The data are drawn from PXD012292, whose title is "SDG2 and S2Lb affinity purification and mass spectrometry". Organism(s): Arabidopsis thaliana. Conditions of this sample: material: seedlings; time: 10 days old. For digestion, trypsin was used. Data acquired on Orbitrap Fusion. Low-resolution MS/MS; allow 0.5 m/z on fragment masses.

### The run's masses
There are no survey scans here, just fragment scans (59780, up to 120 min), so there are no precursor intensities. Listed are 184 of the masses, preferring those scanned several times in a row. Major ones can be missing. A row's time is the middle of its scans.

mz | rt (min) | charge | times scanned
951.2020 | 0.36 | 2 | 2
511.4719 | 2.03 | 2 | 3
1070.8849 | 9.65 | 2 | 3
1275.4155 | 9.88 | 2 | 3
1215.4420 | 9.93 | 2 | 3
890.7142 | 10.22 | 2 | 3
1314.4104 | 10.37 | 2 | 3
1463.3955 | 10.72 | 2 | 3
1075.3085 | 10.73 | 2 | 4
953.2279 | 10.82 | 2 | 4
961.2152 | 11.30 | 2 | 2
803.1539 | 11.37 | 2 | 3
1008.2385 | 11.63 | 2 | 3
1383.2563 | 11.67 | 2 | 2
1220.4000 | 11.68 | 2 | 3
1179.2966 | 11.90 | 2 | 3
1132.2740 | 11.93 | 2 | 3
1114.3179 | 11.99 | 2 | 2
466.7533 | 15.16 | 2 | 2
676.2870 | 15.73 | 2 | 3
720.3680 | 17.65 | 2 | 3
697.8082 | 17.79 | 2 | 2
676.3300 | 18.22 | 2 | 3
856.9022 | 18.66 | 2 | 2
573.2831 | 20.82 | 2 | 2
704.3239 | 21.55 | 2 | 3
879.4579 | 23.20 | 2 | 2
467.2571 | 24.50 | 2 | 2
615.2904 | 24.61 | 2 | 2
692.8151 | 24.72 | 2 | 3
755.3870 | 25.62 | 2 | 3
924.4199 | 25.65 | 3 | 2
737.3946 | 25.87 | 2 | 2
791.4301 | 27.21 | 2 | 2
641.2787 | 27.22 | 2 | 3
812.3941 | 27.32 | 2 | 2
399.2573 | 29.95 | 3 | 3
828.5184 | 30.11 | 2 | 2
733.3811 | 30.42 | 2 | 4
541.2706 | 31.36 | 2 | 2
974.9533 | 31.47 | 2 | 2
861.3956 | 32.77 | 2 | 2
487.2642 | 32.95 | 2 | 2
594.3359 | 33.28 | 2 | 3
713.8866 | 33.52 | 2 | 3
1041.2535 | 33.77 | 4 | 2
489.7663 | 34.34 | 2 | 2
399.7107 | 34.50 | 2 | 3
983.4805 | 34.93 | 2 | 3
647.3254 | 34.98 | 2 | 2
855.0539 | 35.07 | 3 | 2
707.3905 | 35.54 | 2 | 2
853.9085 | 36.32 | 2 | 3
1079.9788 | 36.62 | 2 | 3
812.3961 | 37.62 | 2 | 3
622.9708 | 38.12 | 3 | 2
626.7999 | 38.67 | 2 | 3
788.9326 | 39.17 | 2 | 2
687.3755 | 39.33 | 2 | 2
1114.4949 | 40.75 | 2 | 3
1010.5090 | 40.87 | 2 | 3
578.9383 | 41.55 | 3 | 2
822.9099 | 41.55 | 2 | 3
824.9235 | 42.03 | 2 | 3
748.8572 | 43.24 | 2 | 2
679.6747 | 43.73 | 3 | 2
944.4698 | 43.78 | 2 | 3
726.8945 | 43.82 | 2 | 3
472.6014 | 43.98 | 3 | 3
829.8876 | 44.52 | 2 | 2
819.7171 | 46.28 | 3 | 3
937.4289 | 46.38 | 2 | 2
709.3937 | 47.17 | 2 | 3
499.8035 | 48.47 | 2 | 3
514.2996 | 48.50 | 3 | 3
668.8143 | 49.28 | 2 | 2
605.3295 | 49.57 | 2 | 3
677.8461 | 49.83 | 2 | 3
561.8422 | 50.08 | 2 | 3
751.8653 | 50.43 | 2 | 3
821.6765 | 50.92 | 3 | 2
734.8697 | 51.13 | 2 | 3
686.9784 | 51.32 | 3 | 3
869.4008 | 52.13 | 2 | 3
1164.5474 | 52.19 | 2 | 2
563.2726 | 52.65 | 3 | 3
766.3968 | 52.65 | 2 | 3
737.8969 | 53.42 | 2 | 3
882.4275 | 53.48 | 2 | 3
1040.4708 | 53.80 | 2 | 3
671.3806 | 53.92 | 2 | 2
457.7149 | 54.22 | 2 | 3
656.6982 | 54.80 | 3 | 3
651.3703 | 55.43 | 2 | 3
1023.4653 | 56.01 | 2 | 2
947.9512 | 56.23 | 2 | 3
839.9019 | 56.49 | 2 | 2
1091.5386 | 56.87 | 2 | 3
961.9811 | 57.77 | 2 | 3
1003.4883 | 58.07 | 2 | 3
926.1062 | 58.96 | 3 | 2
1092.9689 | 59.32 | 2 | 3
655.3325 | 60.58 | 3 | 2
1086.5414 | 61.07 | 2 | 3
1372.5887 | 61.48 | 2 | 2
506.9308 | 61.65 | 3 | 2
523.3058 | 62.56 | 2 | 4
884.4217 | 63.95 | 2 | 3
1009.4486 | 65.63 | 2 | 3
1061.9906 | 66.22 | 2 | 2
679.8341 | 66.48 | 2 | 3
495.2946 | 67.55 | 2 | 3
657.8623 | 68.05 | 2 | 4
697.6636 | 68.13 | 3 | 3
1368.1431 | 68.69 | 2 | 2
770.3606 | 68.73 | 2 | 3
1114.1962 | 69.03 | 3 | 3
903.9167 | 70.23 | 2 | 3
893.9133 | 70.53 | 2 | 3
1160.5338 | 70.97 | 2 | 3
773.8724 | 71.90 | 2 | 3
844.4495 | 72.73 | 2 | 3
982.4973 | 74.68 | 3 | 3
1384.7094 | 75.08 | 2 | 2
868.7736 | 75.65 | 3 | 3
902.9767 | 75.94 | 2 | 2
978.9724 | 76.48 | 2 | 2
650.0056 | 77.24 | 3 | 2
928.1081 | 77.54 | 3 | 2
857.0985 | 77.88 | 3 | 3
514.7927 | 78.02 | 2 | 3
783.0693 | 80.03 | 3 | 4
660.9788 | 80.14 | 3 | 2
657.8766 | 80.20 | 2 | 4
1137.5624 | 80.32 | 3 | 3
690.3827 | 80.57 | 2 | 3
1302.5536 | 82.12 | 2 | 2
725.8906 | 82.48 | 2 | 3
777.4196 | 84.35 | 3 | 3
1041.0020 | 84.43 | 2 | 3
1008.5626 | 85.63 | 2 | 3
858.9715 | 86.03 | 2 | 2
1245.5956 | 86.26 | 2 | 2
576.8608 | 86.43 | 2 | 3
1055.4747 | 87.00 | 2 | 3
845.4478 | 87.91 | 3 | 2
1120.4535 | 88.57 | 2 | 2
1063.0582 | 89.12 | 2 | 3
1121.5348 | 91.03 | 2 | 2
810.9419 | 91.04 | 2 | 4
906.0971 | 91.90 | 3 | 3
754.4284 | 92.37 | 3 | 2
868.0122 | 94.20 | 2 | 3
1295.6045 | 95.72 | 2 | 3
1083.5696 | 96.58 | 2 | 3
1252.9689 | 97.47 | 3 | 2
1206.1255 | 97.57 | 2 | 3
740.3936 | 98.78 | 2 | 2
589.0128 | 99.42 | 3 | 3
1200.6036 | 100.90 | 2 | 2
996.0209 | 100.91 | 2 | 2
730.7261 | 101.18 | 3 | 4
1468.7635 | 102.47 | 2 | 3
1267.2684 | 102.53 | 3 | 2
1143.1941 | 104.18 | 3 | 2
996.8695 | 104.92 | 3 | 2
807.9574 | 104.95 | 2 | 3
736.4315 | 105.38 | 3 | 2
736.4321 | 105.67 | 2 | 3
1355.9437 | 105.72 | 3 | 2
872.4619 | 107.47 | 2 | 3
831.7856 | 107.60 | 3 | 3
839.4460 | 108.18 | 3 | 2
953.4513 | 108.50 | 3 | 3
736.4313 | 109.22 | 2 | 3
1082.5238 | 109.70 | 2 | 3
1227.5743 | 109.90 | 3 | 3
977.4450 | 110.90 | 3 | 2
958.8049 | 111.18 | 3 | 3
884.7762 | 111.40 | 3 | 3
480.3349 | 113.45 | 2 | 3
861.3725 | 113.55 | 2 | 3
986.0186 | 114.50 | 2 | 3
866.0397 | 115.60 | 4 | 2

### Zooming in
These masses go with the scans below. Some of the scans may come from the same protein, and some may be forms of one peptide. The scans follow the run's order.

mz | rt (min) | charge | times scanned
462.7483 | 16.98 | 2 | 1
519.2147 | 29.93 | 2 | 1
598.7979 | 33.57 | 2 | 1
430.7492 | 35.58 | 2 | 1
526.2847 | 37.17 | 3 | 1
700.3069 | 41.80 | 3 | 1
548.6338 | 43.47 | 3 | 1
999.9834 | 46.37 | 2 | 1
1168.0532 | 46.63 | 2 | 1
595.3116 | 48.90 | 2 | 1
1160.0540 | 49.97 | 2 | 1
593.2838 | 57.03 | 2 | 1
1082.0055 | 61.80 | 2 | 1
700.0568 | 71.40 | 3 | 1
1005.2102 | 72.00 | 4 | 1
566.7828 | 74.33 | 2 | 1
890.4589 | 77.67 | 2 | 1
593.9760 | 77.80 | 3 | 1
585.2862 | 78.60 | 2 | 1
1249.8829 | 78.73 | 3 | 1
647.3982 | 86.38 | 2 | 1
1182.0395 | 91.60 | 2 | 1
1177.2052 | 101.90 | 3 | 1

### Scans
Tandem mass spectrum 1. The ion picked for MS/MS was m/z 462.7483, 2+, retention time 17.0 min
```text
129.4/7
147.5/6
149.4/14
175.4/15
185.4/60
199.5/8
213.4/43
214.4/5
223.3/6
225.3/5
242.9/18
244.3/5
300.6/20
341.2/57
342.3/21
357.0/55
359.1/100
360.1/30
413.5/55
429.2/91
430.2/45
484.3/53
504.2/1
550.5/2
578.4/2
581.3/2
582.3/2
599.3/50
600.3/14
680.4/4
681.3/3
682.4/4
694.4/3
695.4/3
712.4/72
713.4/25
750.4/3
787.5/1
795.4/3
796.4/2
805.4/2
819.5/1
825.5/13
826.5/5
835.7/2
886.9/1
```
Matches:
1. VLIDHGDR (99%)
From: Beta-amylase 2, chloroplastic (BAM2, O65258)
Labelled peaks:
m/z 213.4: b(2)
m/z 242.9: y(4)(2+)
m/z 300.6: y(5)(2+)
m/z 357.0: y(6)(2+)
m/z 413.5: y(7)(2+)
m/z 484.3: y(4)
m/z 550.5: a(5)
m/z 578.4: b(5)
m/z 581.3: y(5)-H2O
m/z 599.3: y(5)
m/z 600.3: y(5)+i
m/z 694.4: y(6)-H2O
m/z 695.4: y(6)-NH3
m/z 712.4: y(6)
m/z 713.4: y(6)+i
m/z 750.4: b(7)
m/z 825.5: y(7)
m/z 826.5: y(7)+i

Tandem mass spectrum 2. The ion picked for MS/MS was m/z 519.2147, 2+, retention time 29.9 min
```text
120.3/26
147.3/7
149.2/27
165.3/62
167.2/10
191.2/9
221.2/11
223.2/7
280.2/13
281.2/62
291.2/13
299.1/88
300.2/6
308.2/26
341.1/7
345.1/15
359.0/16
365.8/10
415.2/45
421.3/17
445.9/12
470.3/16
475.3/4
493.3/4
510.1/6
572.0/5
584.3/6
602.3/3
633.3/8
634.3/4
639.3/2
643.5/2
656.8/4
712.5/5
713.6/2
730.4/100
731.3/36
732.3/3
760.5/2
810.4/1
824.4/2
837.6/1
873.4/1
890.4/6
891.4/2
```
Matches:
1. FC(cam)PYC(cam)YK (99%)
From: Large ribosomal subunit protein bL33c (rpl33, P56796)
Labelled peaks:
m/z 147.3: y(1)
m/z 280.2: a(2)
m/z 308.2: b(2)
m/z 365.8: y(5)(2+)
m/z 445.9: y(6)(2+)
m/z 470.3: y(3)
m/z 633.3: y(4)
m/z 634.3: y(4)+i
m/z 730.4: y(5)
m/z 731.3: y(5)+i
m/z 890.4: y(6)
m/z 891.4: b(6)

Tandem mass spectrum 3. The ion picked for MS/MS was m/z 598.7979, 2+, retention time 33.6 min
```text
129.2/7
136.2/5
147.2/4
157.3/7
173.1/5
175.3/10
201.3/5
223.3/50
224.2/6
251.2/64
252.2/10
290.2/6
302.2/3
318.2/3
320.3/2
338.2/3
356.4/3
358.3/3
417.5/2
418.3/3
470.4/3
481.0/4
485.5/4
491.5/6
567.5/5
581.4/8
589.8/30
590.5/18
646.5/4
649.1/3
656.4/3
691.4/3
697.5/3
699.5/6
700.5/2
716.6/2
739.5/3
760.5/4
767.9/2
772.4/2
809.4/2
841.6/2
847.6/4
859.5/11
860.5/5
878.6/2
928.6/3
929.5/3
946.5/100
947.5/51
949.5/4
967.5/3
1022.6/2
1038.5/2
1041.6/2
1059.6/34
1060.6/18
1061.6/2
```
Matches:
1. HLSC(cam)FTYLR (98%)
From: Beta-amylase 2, chloroplastic (BAM2, O65258)
Labelled peaks:
m/z 136.2: imm. Y
m/z 175.3: y(1)
m/z 223.3: a(2)
m/z 251.2: b(2)
m/z 320.3: b(3)-H2O
m/z 338.2: b(3)
m/z 589.8: parent-H2O(2+)
m/z 699.5: y(5)
m/z 700.5: y(5)+i
m/z 859.5: y(6)
m/z 860.5: y(6)+i
m/z 928.6: y(7)-H2O
m/z 929.5: y(7)-NH3
m/z 946.5: y(7)
m/z 947.5: y(7)+i
m/z 1022.6: b(8)
m/z 1041.6: y(8)-H2O
m/z 1059.6: y(8)
m/z 1060.6: y(8)+i

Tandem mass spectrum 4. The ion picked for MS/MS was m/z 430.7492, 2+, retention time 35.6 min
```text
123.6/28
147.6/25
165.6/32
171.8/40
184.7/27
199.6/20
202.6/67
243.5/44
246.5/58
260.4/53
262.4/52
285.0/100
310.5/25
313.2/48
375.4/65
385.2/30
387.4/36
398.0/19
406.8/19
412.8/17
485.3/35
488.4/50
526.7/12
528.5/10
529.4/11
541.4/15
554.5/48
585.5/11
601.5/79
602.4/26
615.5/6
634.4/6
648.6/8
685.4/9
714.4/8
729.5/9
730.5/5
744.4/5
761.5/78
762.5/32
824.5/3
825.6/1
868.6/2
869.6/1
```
Matches:
1. MQLLLDK (85%)
2. VC(cam)IIIDK (5%)
More than one sequence is compatible with the scan.
Labelled peaks, taking the likeliest candidate:
m/z 260.4: b(2)
m/z 262.4: y(2)
m/z 375.4: y(3)
m/z 488.4: y(4)
m/z 601.5: y(5)
m/z 602.4: y(5)+i
m/z 714.4: b(6)
m/z 729.5: y(6)
m/z 730.5: y(6)+i

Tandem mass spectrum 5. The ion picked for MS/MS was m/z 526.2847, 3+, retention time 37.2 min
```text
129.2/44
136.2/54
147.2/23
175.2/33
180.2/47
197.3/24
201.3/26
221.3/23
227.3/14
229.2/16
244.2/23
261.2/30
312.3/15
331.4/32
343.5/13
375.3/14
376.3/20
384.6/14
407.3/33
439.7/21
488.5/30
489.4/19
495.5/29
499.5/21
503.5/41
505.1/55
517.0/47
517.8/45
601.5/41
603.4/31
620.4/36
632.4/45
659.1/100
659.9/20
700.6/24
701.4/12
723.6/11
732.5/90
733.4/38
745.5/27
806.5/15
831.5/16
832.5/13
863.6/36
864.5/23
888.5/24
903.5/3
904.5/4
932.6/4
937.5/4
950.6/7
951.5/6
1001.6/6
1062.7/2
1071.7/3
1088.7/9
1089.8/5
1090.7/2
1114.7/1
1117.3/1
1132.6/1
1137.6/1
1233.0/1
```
Matches:
1. LM(ox)DISQQLETVKR (99%)
From: Long chain acyl-CoA synthetase 9, chloroplastic (LACS9, Q9CAP8)
Labelled peaks:
m/z 175.2: y(1)
m/z 261.2: b(2)
m/z 376.3: b(3)
m/z 439.7: y(11)(3+)
m/z 503.5: y(4)
m/z 601.5: y(10)(2+)
m/z 632.4: y(5)
m/z 659.1: y(11)(2+)
m/z 723.6: y(12)-H2O(2+)
m/z 732.5: y(12)(2+)
m/z 745.5: y(6)
m/z 1001.6: y(8)
m/z 1071.7: y(9)-NH3
m/z 1088.7: y(9)
m/z 1089.8: y(9)+i

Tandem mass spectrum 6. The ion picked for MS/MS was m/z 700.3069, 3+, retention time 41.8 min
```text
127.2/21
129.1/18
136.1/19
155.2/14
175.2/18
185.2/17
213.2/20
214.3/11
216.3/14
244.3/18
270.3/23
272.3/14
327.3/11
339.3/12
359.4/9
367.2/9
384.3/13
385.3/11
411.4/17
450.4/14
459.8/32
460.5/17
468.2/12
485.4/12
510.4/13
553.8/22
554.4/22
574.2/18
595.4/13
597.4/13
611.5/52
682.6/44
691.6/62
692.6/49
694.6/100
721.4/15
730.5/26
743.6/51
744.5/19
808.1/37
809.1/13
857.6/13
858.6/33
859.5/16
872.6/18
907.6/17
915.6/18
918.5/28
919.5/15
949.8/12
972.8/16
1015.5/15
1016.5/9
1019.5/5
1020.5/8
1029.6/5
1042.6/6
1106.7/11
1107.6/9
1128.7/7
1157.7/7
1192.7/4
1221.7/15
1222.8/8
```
Matches:
1. GPDNTETYN(deam)STPHGTGFFR (95%)
From: Beta-amylase 2, chloroplastic (BAM2, O65258)
Labelled peaks:
m/z 127.2: a(2)
m/z 136.1: imm. Y
m/z 155.2: b(2)
m/z 175.2: y(1)
m/z 270.3: b(3)
m/z 367.2: b(4)-NH3
m/z 384.3: b(4)
m/z 411.4: y(7)(2+)
m/z 459.8: y(8)(2+)
m/z 468.2: b(5)-NH3
m/z 485.4: b(5)
m/z 510.4: y(9)(2+)
m/z 553.8: y(10)(2+)
m/z 611.5: y(11)(2+)
m/z 694.6: parent-H2O(3+)
m/z 743.6: y(13)(2+)
m/z 808.1: y(14)(2+)
m/z 858.6: y(15)(2+)
m/z 915.6: y(16)(2+)
m/z 918.5: y(8)
m/z 919.5: y(8)+i
m/z 1019.5: y(9)
m/z 1106.7: y(10)
m/z 1107.6: y(10)+i
m/z 1221.7: y(11)
m/z 1222.8: y(11)+i

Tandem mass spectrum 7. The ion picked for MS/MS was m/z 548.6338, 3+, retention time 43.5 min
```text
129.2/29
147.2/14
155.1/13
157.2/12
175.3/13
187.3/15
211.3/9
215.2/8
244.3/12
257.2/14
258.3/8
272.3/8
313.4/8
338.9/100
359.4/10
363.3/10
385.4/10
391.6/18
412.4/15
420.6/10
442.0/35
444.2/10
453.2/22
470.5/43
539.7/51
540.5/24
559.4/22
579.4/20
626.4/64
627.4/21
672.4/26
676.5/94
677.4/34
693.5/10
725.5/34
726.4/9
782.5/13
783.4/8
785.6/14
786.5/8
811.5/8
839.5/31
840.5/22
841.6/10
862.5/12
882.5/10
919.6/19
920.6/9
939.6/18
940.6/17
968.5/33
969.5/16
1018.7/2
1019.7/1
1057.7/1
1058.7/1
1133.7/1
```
Matches:
1. RGVVVDVGGEPGYAIR (99%)
From: Long chain acyl-CoA synthetase 9, chloroplastic (LACS9, Q9CAP8)
Labelled peaks:
m/z 129.2: a(1)
m/z 157.2: b(3)(2+) or y(1)-H2O
m/z 175.3: y(1)
m/z 338.9: y(6)(2+)
m/z 359.4: y(3)
m/z 363.3: b(7)(2+)
m/z 391.6: b(8)(2+)
m/z 412.4: b(4)
m/z 420.6: b(9)(2+)
m/z 579.4: y(5)
m/z 626.4: b(6)
m/z 627.4: b(6)+i
m/z 676.5: y(6)
m/z 677.4: y(6)+i
m/z 725.5: b(7)
m/z 726.4: b(7)+i
m/z 782.5: b(8)
m/z 783.4: b(8)+i
m/z 839.5: b(9)
m/z 862.5: y(8)
m/z 919.6: y(9)
m/z 920.6: y(9)+i
m/z 968.5: b(10)
m/z 969.5: b(10)+i
m/z 1018.7: y(10)
m/z 1019.7: y(10)+i
m/z 1133.7: y(11)

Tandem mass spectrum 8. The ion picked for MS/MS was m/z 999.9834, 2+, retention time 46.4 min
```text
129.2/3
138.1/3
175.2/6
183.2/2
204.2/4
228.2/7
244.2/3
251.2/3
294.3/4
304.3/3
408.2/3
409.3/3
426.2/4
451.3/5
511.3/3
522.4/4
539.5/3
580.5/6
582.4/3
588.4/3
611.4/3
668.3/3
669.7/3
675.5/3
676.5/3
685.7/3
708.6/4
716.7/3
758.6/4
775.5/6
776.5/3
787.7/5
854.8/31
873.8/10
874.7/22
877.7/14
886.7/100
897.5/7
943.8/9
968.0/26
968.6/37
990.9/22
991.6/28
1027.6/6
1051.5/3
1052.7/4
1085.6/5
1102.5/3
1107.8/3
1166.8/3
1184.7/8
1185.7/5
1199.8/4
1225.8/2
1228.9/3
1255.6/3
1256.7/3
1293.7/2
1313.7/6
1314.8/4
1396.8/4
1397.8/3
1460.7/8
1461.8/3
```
Matches:
1. LNPTLM(ox)ESQNFKEFER (99%)
From: Beta-amylase 2, chloroplastic (BAM2, O65258)
Labelled peaks:
m/z 175.2: y(1)
m/z 228.2: b(2)
m/z 304.3: y(2)
m/z 408.2: b(4)-H2O
m/z 426.2: b(4)
m/z 451.3: y(3)
m/z 511.3: a(5)
m/z 522.4: b(5)-NH3
m/z 539.5: b(5)
m/z 580.5: y(4)
m/z 708.6: y(5)
m/z 877.7: y(14)-H2O(2+)
m/z 886.7: y(14)(2+)
m/z 943.8: y(15)(2+)
m/z 990.9: parent-H2O(2+)
m/z 1184.7: y(9)
m/z 1185.7: y(9)+i
m/z 1313.7: y(10)
m/z 1314.8: y(10)+i
m/z 1460.7: y(11)
m/z 1461.8: y(11)+i

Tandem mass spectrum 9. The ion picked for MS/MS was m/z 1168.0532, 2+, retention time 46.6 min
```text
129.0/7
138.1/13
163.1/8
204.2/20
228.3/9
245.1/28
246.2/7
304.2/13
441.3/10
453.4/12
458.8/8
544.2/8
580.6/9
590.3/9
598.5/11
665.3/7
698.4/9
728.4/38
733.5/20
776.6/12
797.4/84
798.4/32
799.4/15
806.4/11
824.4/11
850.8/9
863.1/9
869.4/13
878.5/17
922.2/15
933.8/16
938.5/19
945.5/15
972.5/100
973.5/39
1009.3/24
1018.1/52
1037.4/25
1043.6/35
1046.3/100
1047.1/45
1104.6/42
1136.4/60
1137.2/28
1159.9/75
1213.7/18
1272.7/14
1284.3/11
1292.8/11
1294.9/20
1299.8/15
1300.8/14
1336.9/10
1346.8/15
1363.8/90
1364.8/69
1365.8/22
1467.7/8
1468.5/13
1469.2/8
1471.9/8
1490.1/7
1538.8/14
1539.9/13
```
Matches:
1. RM(ox)HGEAVPDLGLAPGTQETNPE (99%)
From: Beta-amylase 2, chloroplastic (BAM2, O65258)
Labelled peaks:
m/z 129.0: a(1)
m/z 245.1: y(2)
m/z 304.2: b(2)
m/z 441.3: b(3)
m/z 590.3: b(11)(2+)
m/z 698.4: b(6)
m/z 797.4: b(7)
m/z 798.4: b(7)+i
m/z 938.5: b(18)(2+)
m/z 972.5: y(9)
m/z 973.5: y(9)+i
m/z 1009.3: b(9)
m/z 1043.6: y(10)
m/z 1046.3: b(20)(2+)
m/z 1104.6: b(10)-H2O
m/z 1213.7: y(12)
m/z 1292.8: b(12)
m/z 1346.8: b(13)-NH3
m/z 1363.8: b(13)
m/z 1364.8: b(13)+i
m/z 1490.1: a(15)
m/z 1538.8: y(15)
m/z 1539.9: y(15)+i

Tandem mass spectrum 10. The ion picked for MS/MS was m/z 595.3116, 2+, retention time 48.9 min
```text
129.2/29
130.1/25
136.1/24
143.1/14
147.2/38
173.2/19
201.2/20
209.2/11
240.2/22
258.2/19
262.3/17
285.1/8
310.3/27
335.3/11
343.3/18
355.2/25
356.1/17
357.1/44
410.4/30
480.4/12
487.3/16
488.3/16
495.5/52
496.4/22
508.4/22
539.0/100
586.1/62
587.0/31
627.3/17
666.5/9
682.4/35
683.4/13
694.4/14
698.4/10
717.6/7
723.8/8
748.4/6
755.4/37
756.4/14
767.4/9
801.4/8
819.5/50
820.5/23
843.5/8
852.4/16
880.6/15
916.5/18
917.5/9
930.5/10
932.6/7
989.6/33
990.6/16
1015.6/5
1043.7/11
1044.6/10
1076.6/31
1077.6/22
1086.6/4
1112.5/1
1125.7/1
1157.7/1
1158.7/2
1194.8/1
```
Matches:
1. LSGIHWWYK (99%)
From: Beta-amylase 2, chloroplastic (BAM2, O65258)
Labelled peaks:
m/z 129.2: y(1)-H2O
m/z 136.1: imm. Y
m/z 147.2: y(1)
m/z 173.2: a(2)
m/z 201.2: b(2)
m/z 240.2: b(3)-H2O
m/z 258.2: b(3)
m/z 310.3: y(2)
m/z 343.3: a(4)
m/z 410.4: y(5)(2+)
m/z 480.4: a(5)
m/z 495.5: y(7)(2+)
m/z 508.4: b(5)
m/z 539.0: y(8)(2+)
m/z 586.1: parent-H2O(2+)
m/z 682.4: y(4)
m/z 683.4: y(4)+i
m/z 694.4: b(6)
m/z 801.4: y(5)-H2O
m/z 819.5: y(5)
m/z 820.5: y(5)+i
m/z 880.6: b(7)
m/z 932.6: y(6)
m/z 989.6: y(7)
m/z 990.6: y(7)+i
m/z 1015.6: a(8)
m/z 1043.7: b(8)
m/z 1076.6: y(8)
m/z 1077.6: y(8)+i

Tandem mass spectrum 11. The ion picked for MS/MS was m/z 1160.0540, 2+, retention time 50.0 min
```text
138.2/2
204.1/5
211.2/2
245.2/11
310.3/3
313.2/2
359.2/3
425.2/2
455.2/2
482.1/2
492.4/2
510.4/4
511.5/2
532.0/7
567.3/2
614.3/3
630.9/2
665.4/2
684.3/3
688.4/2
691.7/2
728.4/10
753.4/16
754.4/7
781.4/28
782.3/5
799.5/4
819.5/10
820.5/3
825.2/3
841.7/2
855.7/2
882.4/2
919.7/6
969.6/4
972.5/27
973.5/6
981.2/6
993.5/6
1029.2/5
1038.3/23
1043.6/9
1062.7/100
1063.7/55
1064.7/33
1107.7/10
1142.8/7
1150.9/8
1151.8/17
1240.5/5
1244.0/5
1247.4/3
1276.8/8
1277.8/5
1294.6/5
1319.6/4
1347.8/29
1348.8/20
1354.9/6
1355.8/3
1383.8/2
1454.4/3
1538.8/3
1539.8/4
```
Against scan 9, this peptide measures about 16.00 Da lighter. The peaks in common include that scan's y(2), y(9), y(10) and y(15). Shifted by that mass: scan 9's b(3) to 425.2, b(7) to 781.4, b(9) to 993.5, b(12) to 1276.8, b(13) to 1347.8.
Matches:
1. RMHGEAVPDLGLAPGTQETNPE (90%)
From: Beta-amylase 2, chloroplastic (BAM2, O65258)
Labelled peaks:
m/z 245.2: y(2)
m/z 359.2: y(3)
m/z 425.2: b(3)
m/z 482.1: b(4)
m/z 665.4: b(6)-NH3
m/z 753.4: a(7)
m/z 781.4: b(7)
m/z 782.3: b(7)+i
m/z 972.5: y(9)
m/z 973.5: y(9)+i
m/z 993.5: b(9)
m/z 1038.3: b(20)(2+)
m/z 1043.6: y(10)
m/z 1150.9: parent-H2O(2+)
m/z 1276.8: b(12)
m/z 1277.8: b(12)+i
m/z 1347.8: b(13)
m/z 1348.8: b(13)+i
m/z 1538.8: y(15)

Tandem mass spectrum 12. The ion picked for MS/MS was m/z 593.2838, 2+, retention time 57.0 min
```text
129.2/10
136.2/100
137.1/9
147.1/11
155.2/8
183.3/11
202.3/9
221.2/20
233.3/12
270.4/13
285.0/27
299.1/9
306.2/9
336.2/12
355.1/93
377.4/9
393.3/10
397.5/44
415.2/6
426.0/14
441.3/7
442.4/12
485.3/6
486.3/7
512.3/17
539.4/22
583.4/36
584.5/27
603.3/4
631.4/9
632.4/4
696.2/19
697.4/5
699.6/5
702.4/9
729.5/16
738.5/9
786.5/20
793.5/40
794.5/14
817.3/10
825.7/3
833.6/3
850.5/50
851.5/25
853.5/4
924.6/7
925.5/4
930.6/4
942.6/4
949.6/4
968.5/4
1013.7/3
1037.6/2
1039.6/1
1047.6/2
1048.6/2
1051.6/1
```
Matches:
1. DGYGPIAAM(ox)FK (99%)
From: Beta-amylase 2, chloroplastic (BAM2, O65258)
Labelled peaks:
m/z 129.2: y(1)-H2O
m/z 136.2: imm. Y
m/z 147.1: y(1)
m/z 155.2: b(2)-H2O
m/z 336.2: b(3)
m/z 393.3: b(4)
m/z 397.5: y(7)(2+)
m/z 426.0: y(8)(2+)
m/z 441.3: y(3)
m/z 512.3: y(4)
m/z 583.4: y(5)
m/z 603.3: b(6)
m/z 793.5: y(7)
m/z 794.5: y(7)+i
m/z 833.6: y(8)-NH3
m/z 850.5: y(8)
m/z 851.5: y(8)+i
m/z 1013.7: y(9)
m/z 1039.6: b(10)

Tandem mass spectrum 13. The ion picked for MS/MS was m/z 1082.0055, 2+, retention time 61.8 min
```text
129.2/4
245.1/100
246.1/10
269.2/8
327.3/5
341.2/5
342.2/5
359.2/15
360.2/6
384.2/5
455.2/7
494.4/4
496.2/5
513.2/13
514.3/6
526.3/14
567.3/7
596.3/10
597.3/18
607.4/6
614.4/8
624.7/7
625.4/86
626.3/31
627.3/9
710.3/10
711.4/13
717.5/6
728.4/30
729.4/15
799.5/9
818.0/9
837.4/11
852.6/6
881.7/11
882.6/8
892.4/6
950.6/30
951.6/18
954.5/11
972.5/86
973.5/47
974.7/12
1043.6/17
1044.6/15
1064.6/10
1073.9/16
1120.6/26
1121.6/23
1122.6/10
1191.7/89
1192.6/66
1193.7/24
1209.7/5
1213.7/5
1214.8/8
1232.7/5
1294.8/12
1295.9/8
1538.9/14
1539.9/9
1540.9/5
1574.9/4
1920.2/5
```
Relative to scan 11, this peptide measures about 156.10 Da lighter. Recurring here: scan 11's y(2), y(3), y(9), y(10) and y(15). Shifted by that mass: that scan's b(3) to 269.2 (b(2) here), b(7) to 625.4 (b(6) here), b(9) to 837.4 (b(8) here), b(12) to 1120.6 (b(11) here), b(13) to 1191.7 (b(12) here).
Matches:
1. MHGEAVPDLGLAPGTQETNPE (99%)
From: Beta-amylase 2, chloroplastic (BAM2, O65258)
Labelled peaks:
m/z 245.1: y(2)
m/z 269.2: b(2)
m/z 341.2: y(3)-H2O
m/z 359.2: y(3)
m/z 455.2: b(4)
m/z 526.3: b(5)
m/z 596.3: b(12)(2+)
m/z 597.3: a(6)
m/z 607.4: b(6)-H2O
m/z 625.4: b(6)
m/z 626.3: b(6)+i
m/z 717.5: y(6)
m/z 837.4: b(8)
m/z 852.6: b(17)(2+)
m/z 950.6: b(9)
m/z 951.6: b(9)+i
m/z 954.5: y(9)-H2O
m/z 972.5: y(9)
m/z 973.5: y(9)+i
m/z 1043.6: y(10)
m/z 1073.9: parent-NH3(2+)
m/z 1120.6: b(11)
m/z 1121.6: b(11)+i
m/z 1191.7: b(12)
m/z 1192.6: b(12)+i
m/z 1213.7: y(12)
m/z 1538.9: y(15)
m/z 1539.9: y(15)+i
m/z 1574.9: b(16)

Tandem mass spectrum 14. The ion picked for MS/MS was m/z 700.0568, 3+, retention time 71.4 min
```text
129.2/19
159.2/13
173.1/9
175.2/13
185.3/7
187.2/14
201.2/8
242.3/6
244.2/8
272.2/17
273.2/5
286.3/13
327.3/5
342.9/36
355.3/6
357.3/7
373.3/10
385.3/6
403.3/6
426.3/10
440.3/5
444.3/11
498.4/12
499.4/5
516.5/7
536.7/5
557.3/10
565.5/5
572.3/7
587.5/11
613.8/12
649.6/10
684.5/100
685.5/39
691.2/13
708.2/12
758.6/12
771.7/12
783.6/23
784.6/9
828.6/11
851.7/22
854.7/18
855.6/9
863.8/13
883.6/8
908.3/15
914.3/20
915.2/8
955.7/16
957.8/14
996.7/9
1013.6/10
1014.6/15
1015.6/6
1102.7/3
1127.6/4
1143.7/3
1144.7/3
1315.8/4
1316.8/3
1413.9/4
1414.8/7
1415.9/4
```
Matches:
1. GDVTALKPTIM(ox)TAVPAILDR (99%)
From: Long chain acyl-CoA synthetase 9, chloroplastic (LACS9, Q9CAP8)
Labelled peaks:
m/z 173.1: b(2)
m/z 175.2: y(1)
m/z 187.2: b(4)(2+)
m/z 244.2: a(3)
m/z 272.2: b(3)
m/z 342.9: y(6)(2+)
m/z 355.3: b(4)-H2O
m/z 373.3: b(4)
m/z 385.3: y(3)-H2O
m/z 403.3: y(3)
m/z 426.3: b(5)-H2O
m/z 444.3: b(5)
m/z 498.4: y(4)-H2O
m/z 516.5: y(4)
m/z 557.3: b(6)
m/z 572.3: b(11)(2+)
m/z 587.5: y(5)
m/z 649.6: b(13)-H2O(2+)
m/z 684.5: y(6)
m/z 708.2: b(14)(2+)
m/z 771.7: y(14)(2+)
m/z 783.6: y(7)
m/z 784.6: y(7)+i
m/z 854.7: y(8)
m/z 855.6: y(8)+i
m/z 863.8: y(16)(2+)
m/z 883.6: b(9)
m/z 914.3: y(17)(2+)
m/z 955.7: y(9)
m/z 996.7: b(10)
m/z 1102.7: y(10)
m/z 1143.7: b(11)
m/z 1144.7: b(11)+i
m/z 1315.8: b(13)
m/z 1413.9: y(13)
m/z 1414.8: b(14)
m/z 1415.9: b(14)+i

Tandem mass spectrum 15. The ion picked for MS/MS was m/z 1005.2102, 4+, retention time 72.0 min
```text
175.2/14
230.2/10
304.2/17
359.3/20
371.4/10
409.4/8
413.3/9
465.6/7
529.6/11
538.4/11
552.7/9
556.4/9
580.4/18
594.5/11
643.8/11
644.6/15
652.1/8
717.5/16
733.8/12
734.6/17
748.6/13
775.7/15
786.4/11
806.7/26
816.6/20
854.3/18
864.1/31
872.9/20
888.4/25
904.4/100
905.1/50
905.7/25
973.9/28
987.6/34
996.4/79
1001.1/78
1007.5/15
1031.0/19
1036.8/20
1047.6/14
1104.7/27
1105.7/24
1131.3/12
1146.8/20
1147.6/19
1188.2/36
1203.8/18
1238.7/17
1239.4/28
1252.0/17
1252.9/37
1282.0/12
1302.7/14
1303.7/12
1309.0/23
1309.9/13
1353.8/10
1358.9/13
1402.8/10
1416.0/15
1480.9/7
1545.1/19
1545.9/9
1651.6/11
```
Matches:
1. LRAESTEEDRVPIDDDDDSTDQLVDEEIVHFEER at M+1 (90%)
2. LRAESTEEDRVPIDDDDDSTDQ(deam)LVDEEIVHFEER (5%)
A deamidated peptide is hard to tell from a heavier isotope of the unmodified one.
From: Beta-amylase 2, chloroplastic (BAM2, O65258)
Labelled peaks, taking the likeliest candidate:
m/z 175.2: y(1)
m/z 304.2: y(2)
m/z 359.3: y(5)(2+)
m/z 465.6: y(7)(2+)
m/z 580.4: y(4)
m/z 594.5: b(10)(2+) or y(9)(2+)
m/z 652.1: y(10)(2+)
m/z 717.5: y(5)
m/z 806.7: b(14)(2+)
m/z 816.6: y(6)
m/z 864.1: b(15)(2+)
m/z 872.9: b(23)(3+) or y(22)-H2O(3+)
m/z 888.4: a(8)
m/z 973.9: y(16)(2+)
m/z 987.6: b(26)(3+)
m/z 996.4: y(25)(3+)
m/z 1031.0: y(17)(2+)
m/z 1036.8: b(18)(2+)
m/z 1188.2: b(21)(2+)
m/z 1203.8: y(20)(2+)
m/z 1252.0: b(22)(2+) or y(21)-H2O(2+)
m/z 1282.0: b(33)(3+)
m/z 1302.7: y(10)
m/z 1303.7: y(10)+i
m/z 1309.0: b(23)(2+) or y(22)-H2O(2+)
m/z 1416.0: y(24)(2+) or b(25)(2+)
m/z 1545.1: b(27)(2+)

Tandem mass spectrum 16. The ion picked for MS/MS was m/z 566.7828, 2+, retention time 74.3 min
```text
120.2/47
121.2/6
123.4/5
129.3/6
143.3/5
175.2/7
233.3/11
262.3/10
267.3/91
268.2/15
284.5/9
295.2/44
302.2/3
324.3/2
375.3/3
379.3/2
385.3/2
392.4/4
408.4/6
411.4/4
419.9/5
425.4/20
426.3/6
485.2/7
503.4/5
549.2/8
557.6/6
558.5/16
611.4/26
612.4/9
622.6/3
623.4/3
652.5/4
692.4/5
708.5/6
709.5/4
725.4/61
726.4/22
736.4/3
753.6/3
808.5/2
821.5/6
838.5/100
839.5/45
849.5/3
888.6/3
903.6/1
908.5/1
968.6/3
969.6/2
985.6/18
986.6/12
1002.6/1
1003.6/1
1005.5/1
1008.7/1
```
Matches:
1. FFLNWYSR (99%)
From: Beta-amylase 2, chloroplastic (BAM2, O65258)
Labelled peaks:
m/z 175.2: y(1)
m/z 262.3: y(2)
m/z 267.3: a(2)
m/z 295.2: b(2)
m/z 408.4: b(3)
m/z 419.9: y(6)(2+)
m/z 425.4: y(3)
m/z 426.3: y(3)+i
m/z 611.4: y(4)
m/z 612.4: y(4)+i
m/z 708.5: b(5)
m/z 709.5: b(5)+i
m/z 725.4: y(5)
m/z 726.4: y(5)+i
m/z 821.5: y(6)-NH3
m/z 838.5: y(6)
m/z 839.5: y(6)+i
m/z 968.6: y(7)-NH3
m/z 969.6: y(7)-NH3+i
m/z 985.6: y(7)
m/z 986.6: y(7)+i

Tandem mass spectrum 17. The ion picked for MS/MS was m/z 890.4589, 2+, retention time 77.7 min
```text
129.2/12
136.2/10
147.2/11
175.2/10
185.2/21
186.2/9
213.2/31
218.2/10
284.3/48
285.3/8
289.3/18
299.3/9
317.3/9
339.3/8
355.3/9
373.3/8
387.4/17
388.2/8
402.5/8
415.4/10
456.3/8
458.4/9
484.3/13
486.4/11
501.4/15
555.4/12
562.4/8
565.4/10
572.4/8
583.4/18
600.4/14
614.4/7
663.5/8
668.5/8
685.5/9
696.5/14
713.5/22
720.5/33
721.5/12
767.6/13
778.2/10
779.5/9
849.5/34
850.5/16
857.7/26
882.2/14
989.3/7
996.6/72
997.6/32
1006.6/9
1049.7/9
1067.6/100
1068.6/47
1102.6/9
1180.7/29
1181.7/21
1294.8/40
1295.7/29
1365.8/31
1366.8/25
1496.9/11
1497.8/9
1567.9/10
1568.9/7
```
Matches:
1. VLAMANLAFEGTC(cam)IAAK (99%)
From: Beta-amylase 2, chloroplastic (BAM2, O65258)
Labelled peaks:
m/z 129.2: y(1)-H2O
m/z 147.2: y(1)
m/z 185.2: a(2)
m/z 213.2: b(2)
m/z 218.2: y(2)
m/z 284.3: b(3)
m/z 289.3: y(3)
m/z 387.4: a(4)
m/z 402.5: y(4)
m/z 415.4: b(4)
m/z 458.4: a(5)
m/z 486.4: b(5)
m/z 562.4: y(5)
m/z 572.4: a(6)
m/z 583.4: b(6)-NH3
m/z 600.4: b(6)
m/z 663.5: y(6)
m/z 685.5: a(7)
m/z 696.5: b(7)-NH3
m/z 713.5: b(7)
m/z 720.5: y(7)
m/z 721.5: y(7)+i
m/z 767.6: b(8)-NH3
m/z 849.5: y(8)
m/z 850.5: y(8)+i
m/z 996.6: y(9)
m/z 997.6: y(9)+i
m/z 1067.6: y(10)
m/z 1068.6: y(10)+i
m/z 1180.7: y(11)
m/z 1181.7: y(11)+i
m/z 1294.8: y(12)
m/z 1295.7: y(12)+i
m/z 1365.8: y(13)
m/z 1366.8: y(13)+i
m/z 1496.9: y(14)
m/z 1497.8: y(14)+i
m/z 1567.9: y(15)
m/z 1568.9: y(15)+i

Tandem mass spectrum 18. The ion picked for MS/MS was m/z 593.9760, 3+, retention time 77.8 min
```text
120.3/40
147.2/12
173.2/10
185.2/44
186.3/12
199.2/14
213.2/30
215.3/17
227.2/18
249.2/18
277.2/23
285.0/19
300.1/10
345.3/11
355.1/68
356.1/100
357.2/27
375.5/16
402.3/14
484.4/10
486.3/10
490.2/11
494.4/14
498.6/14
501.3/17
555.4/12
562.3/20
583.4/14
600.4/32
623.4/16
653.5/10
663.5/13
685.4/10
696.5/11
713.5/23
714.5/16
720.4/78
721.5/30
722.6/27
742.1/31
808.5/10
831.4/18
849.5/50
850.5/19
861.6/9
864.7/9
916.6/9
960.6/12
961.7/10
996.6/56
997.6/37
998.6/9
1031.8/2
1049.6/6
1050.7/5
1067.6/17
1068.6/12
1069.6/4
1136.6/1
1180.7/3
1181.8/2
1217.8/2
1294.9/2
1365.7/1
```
The same neutral mass as scan 17, at another charge and at about the same time. Recurring here: scan 17's y(5), y(6), y(7), y(8), y(9), y(10), y(11) and y(13).
Matches:
1. VLAMANLAFEGTC(cam)IAAK (99%)
From: Beta-amylase 2, chloroplastic (BAM2, O65258)
Labelled peaks:
m/z 120.3: imm. F
m/z 147.2: y(1)
m/z 185.2: a(2)
m/z 213.2: b(2)
m/z 402.3: y(4)
m/z 486.3: b(5)
m/z 562.3: y(5)
m/z 583.4: b(6)-NH3
m/z 600.4: b(6)
m/z 663.5: y(6)
m/z 696.5: b(7)-NH3
m/z 713.5: b(7)
m/z 720.4: y(7)
m/z 721.5: y(7)+i
m/z 808.5: b(16)-H2O(2+)
m/z 849.5: y(8)
m/z 850.5: y(8)+i
m/z 996.6: y(9)
m/z 997.6: y(9)+i
m/z 1049.6: y(10)-H2O
m/z 1050.7: y(10)-H2O+i
m/z 1067.6: y(10)
m/z 1068.6: y(10)+i
m/z 1180.7: y(11)
m/z 1181.8: y(11)+i
m/z 1365.7: y(13)

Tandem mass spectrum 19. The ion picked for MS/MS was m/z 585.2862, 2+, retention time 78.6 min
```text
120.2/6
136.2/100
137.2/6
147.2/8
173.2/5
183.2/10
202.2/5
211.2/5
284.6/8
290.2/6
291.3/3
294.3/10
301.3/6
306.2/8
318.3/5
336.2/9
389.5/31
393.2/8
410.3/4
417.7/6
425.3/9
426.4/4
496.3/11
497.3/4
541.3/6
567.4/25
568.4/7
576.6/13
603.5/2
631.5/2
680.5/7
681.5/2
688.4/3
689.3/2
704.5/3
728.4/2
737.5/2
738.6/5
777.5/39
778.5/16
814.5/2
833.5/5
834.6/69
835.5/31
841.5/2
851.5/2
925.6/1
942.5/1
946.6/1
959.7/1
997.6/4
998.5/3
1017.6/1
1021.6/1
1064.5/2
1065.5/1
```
Compared with scan 12, the neutral mass is about 16.00 Da lighter. The peaks in common include scan 12's b(3), b(4), b(6) and y(1). Moved by the same mass, divided by the ion's charge: scan 12's y(3) to 425.3, y(4) to 496.3, y(5) to 567.4, y(7) to 777.5, y(7)(2+) to 389.5.
Matches:
1. DGYGPIAAMFK (99%)
From: Beta-amylase 2, chloroplastic (BAM2, O65258)
Labelled peaks:
m/z 120.2: imm. F
m/z 136.2: imm. Y
m/z 147.2: y(1)
m/z 173.2: b(2)
m/z 294.3: y(2)
m/z 318.3: b(3)-H2O
m/z 336.2: b(3)
m/z 389.5: y(7)(2+)
m/z 393.2: b(4)
m/z 425.3: y(3)
m/z 496.3: y(4)
m/z 497.3: y(4)+i
m/z 567.4: y(5)
m/z 568.4: y(5)+i
m/z 576.6: parent-H2O(2+)
m/z 603.5: b(6)
m/z 680.5: y(6)
m/z 681.5: y(6)+i
m/z 728.4: b(8)-NH3
m/z 777.5: y(7)
m/z 778.5: y(7)+i
m/z 834.6: y(8)
m/z 835.5: y(8)+i
m/z 997.6: y(9)
m/z 998.5: y(9)+i

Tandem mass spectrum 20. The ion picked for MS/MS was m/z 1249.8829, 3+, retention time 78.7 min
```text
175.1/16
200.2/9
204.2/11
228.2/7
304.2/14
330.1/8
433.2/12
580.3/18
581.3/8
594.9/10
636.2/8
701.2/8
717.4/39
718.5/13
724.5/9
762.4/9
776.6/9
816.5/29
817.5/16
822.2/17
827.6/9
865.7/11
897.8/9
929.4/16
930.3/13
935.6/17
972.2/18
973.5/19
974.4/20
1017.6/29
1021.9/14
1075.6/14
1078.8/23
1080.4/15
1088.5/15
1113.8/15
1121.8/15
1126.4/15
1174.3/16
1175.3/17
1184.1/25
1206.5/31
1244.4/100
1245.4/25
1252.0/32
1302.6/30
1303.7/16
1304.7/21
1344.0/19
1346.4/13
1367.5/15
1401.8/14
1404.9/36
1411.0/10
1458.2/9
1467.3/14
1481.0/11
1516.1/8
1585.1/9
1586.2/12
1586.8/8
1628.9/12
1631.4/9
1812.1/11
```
Matches:
1. AESTEEDRVPIDDDDDSTDQLVDEEIVHFEER (90%)
From: Beta-amylase 2, chloroplastic (BAM2, O65258)
Labelled peaks:
m/z 175.1: y(1)
m/z 304.2: y(2)
m/z 433.2: y(3)
m/z 580.3: y(4)
m/z 581.3: y(4)+i
m/z 717.4: y(5)
m/z 718.5: y(5)+i
m/z 762.4: b(7)
m/z 816.5: y(6)
m/z 817.5: y(6)+i
m/z 822.2: y(13)(2+)
m/z 929.4: y(7)
m/z 973.5: y(16)(2+)
m/z 1017.6: b(9)
m/z 1088.5: y(18)(2+)
m/z 1174.3: b(21)(2+)
m/z 1252.0: y(21)-H2O(2+)
m/z 1302.6: y(10)
m/z 1303.7: y(10)+i
m/z 1401.8: y(11) or b(25)-NH3(2+)
m/z 1516.1: b(27)(2+)
m/z 1585.1: b(28)(2+)

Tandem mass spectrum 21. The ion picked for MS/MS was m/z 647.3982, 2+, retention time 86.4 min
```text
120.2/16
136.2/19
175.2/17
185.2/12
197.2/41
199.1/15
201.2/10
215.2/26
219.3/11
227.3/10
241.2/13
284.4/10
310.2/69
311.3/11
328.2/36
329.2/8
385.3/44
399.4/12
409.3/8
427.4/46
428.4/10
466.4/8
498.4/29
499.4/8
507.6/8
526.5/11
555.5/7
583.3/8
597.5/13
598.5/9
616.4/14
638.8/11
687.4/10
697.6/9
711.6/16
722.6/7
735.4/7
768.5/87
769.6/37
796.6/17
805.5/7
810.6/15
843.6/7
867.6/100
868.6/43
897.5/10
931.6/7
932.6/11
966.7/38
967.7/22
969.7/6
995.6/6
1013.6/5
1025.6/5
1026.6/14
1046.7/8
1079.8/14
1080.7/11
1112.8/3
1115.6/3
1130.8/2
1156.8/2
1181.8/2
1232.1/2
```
Matches:
1. (ac)-ATLVVGNVLPLR (85%)
2. another sequence or form (15%)
From: Large ribosomal subunit protein uL2z (RPL8A, P46286) (or a close relative)
Labelled peaks:
m/z 175.2: y(1)
m/z 197.2: b(2)-H2O
m/z 215.2: b(2)
m/z 310.2: b(3)-H2O
m/z 328.2: b(3)
m/z 385.3: y(3)
m/z 399.4: a(4)
m/z 409.3: b(4)-H2O
m/z 427.4: b(4)
m/z 428.4: b(4)+i
m/z 498.4: y(4)
m/z 499.4: y(4)+i
m/z 526.5: b(5)
m/z 555.5: a(6)
m/z 583.3: b(6)
m/z 597.5: y(5)
m/z 697.6: b(7)
m/z 711.6: y(6)
m/z 768.5: y(7)
m/z 769.6: y(7)+i
m/z 796.6: b(8)
m/z 867.6: y(8)
m/z 868.6: y(8)+i
m/z 966.7: y(9)
m/z 967.7: y(9)+i
m/z 1079.8: y(10)
m/z 1080.7: y(10)+i

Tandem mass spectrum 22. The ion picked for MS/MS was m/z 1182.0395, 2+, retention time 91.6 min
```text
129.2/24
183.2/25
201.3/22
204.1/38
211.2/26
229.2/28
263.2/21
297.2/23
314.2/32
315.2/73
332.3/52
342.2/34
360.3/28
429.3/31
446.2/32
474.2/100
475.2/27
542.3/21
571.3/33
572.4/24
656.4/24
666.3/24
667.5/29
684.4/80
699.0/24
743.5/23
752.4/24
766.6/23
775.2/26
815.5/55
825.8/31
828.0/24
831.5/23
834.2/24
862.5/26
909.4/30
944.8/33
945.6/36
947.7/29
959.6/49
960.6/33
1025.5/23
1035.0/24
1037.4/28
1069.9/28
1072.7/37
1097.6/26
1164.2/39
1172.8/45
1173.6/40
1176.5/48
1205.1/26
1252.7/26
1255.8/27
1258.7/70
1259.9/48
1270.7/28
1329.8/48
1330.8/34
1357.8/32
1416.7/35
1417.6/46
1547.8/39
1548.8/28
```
Matches: unknown

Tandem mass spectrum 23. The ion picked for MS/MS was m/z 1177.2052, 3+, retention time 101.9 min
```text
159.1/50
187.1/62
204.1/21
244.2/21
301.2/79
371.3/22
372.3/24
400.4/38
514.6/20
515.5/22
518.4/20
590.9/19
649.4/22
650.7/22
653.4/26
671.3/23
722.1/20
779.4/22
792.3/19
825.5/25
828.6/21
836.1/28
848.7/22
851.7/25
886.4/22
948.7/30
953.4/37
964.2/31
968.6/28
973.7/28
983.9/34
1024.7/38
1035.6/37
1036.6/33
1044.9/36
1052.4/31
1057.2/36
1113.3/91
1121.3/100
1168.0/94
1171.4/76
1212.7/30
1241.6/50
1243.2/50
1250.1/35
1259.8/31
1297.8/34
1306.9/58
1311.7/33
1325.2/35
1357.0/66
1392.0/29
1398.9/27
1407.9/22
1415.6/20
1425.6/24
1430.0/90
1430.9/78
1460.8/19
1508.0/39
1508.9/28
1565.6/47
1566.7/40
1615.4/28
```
Matches:
1. SVNVDGVM(ox)VDC(cam)WWGIVESHTPQVYNWSGYK at M+1 (65%)
2. SVNVDGVMVDC(cam)W(ox)WGIVESHTPQVYNWSGYK at M+1 (10%)
3. SVNVDGVMVDC(cam)WW(ox)GIVESHTPQVYNWSGYK at M+1 (10%)
4. another sequence or form (15%)
The doubt is over which residue is modified.
From: Beta-amylase 2, chloroplastic (BAM2, O65258)
Labelled peaks, taking the likeliest candidate:
m/z 159.1: imm. W
m/z 187.1: b(2)
m/z 301.2: b(3)
m/z 372.3: a(4)
m/z 400.4: b(4)
m/z 653.4: b(7)-H2O
m/z 671.3: b(7)
m/z 848.7: y(14)(2+)
m/z 953.4: y(23)(3+)
m/z 1241.6: y(10)
m/z 1297.8: b(23)-H2O(2+) or y(21)-H2O(2+)
m/z 1306.9: b(23)(2+) or y(21)(2+)
m/z 1430.0: y(23)(2+)
m/z 1508.0: y(25)(2+)
m/z 1565.6: y(26)(2+)

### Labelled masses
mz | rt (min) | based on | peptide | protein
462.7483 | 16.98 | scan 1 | VLIDHGDR | BAM2
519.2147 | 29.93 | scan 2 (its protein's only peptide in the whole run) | FC(cam)PYC(cam)YK | rpl33 (rests on one peptide)
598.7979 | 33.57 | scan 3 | HLSC(cam)FTYLR | BAM2
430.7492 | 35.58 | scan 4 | MQLLLDK | -
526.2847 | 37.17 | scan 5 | LM(ox)DISQQLETVKR | LACS9
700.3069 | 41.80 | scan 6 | GPDNTETYN(deam)STPHGTGFFR | BAM2
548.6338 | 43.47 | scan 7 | RGVVVDVGGEPGYAIR | LACS9
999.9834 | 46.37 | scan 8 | LNPTLM(ox)ESQNFKEFER | BAM2
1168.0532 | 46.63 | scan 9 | RM(ox)HGEAVPDLGLAPGTQETNPE | BAM2
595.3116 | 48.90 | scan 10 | LSGIHWWYK | BAM2
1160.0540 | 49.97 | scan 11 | RMHGEAVPDLGLAPGTQETNPE | BAM2
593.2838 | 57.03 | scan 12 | DGYGPIAAM(ox)FK | BAM2
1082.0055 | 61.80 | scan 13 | MHGEAVPDLGLAPGTQETNPE | BAM2
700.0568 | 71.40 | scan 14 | GDVTALKPTIM(ox)TAVPAILDR | LACS9
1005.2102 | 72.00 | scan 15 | LRAESTEEDRVPIDDDDDSTDQLVDEEIVHFEER at M+1 | BAM2
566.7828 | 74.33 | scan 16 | FFLNWYSR | BAM2
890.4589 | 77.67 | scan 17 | VLAMANLAFEGTC(cam)IAAK | BAM2
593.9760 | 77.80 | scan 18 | VLAMANLAFEGTC(cam)IAAK | BAM2
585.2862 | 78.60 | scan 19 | DGYGPIAAMFK | BAM2
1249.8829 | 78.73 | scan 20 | AESTEEDRVPIDDDDDSTDQLVDEEIVHFEER | BAM2
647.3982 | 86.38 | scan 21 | (ac)-ATLVVGNVLPLR | RPL8A (or a close relative)
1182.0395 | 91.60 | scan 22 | unknown | -
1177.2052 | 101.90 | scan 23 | SVNVDGVM(ox)VDC(cam)WWGIVESHTPQVYNWSGYK at M+1 (site uncertain) | BAM2

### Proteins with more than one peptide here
- Scans 1, 3, 6, 8, 9, 10, 11, 12, 13, 15, 16, 17, 18, 19, 20 and 23: 13 peptides of Beta-amylase 2, chloroplastic (BAM2, O65258). These scans cover residues 54-87, 127-156, 315-333, 345-386, 405-415, 493-517 and 521-542 of its 542 residues.
- Scans 5, 7 and 14: 3 peptides of Long chain acyl-CoA synthetase 9, chloroplastic (LACS9, Q9CAP8). These scans cover residues 27-42, 192-204 and 336-355 of its 691 residues.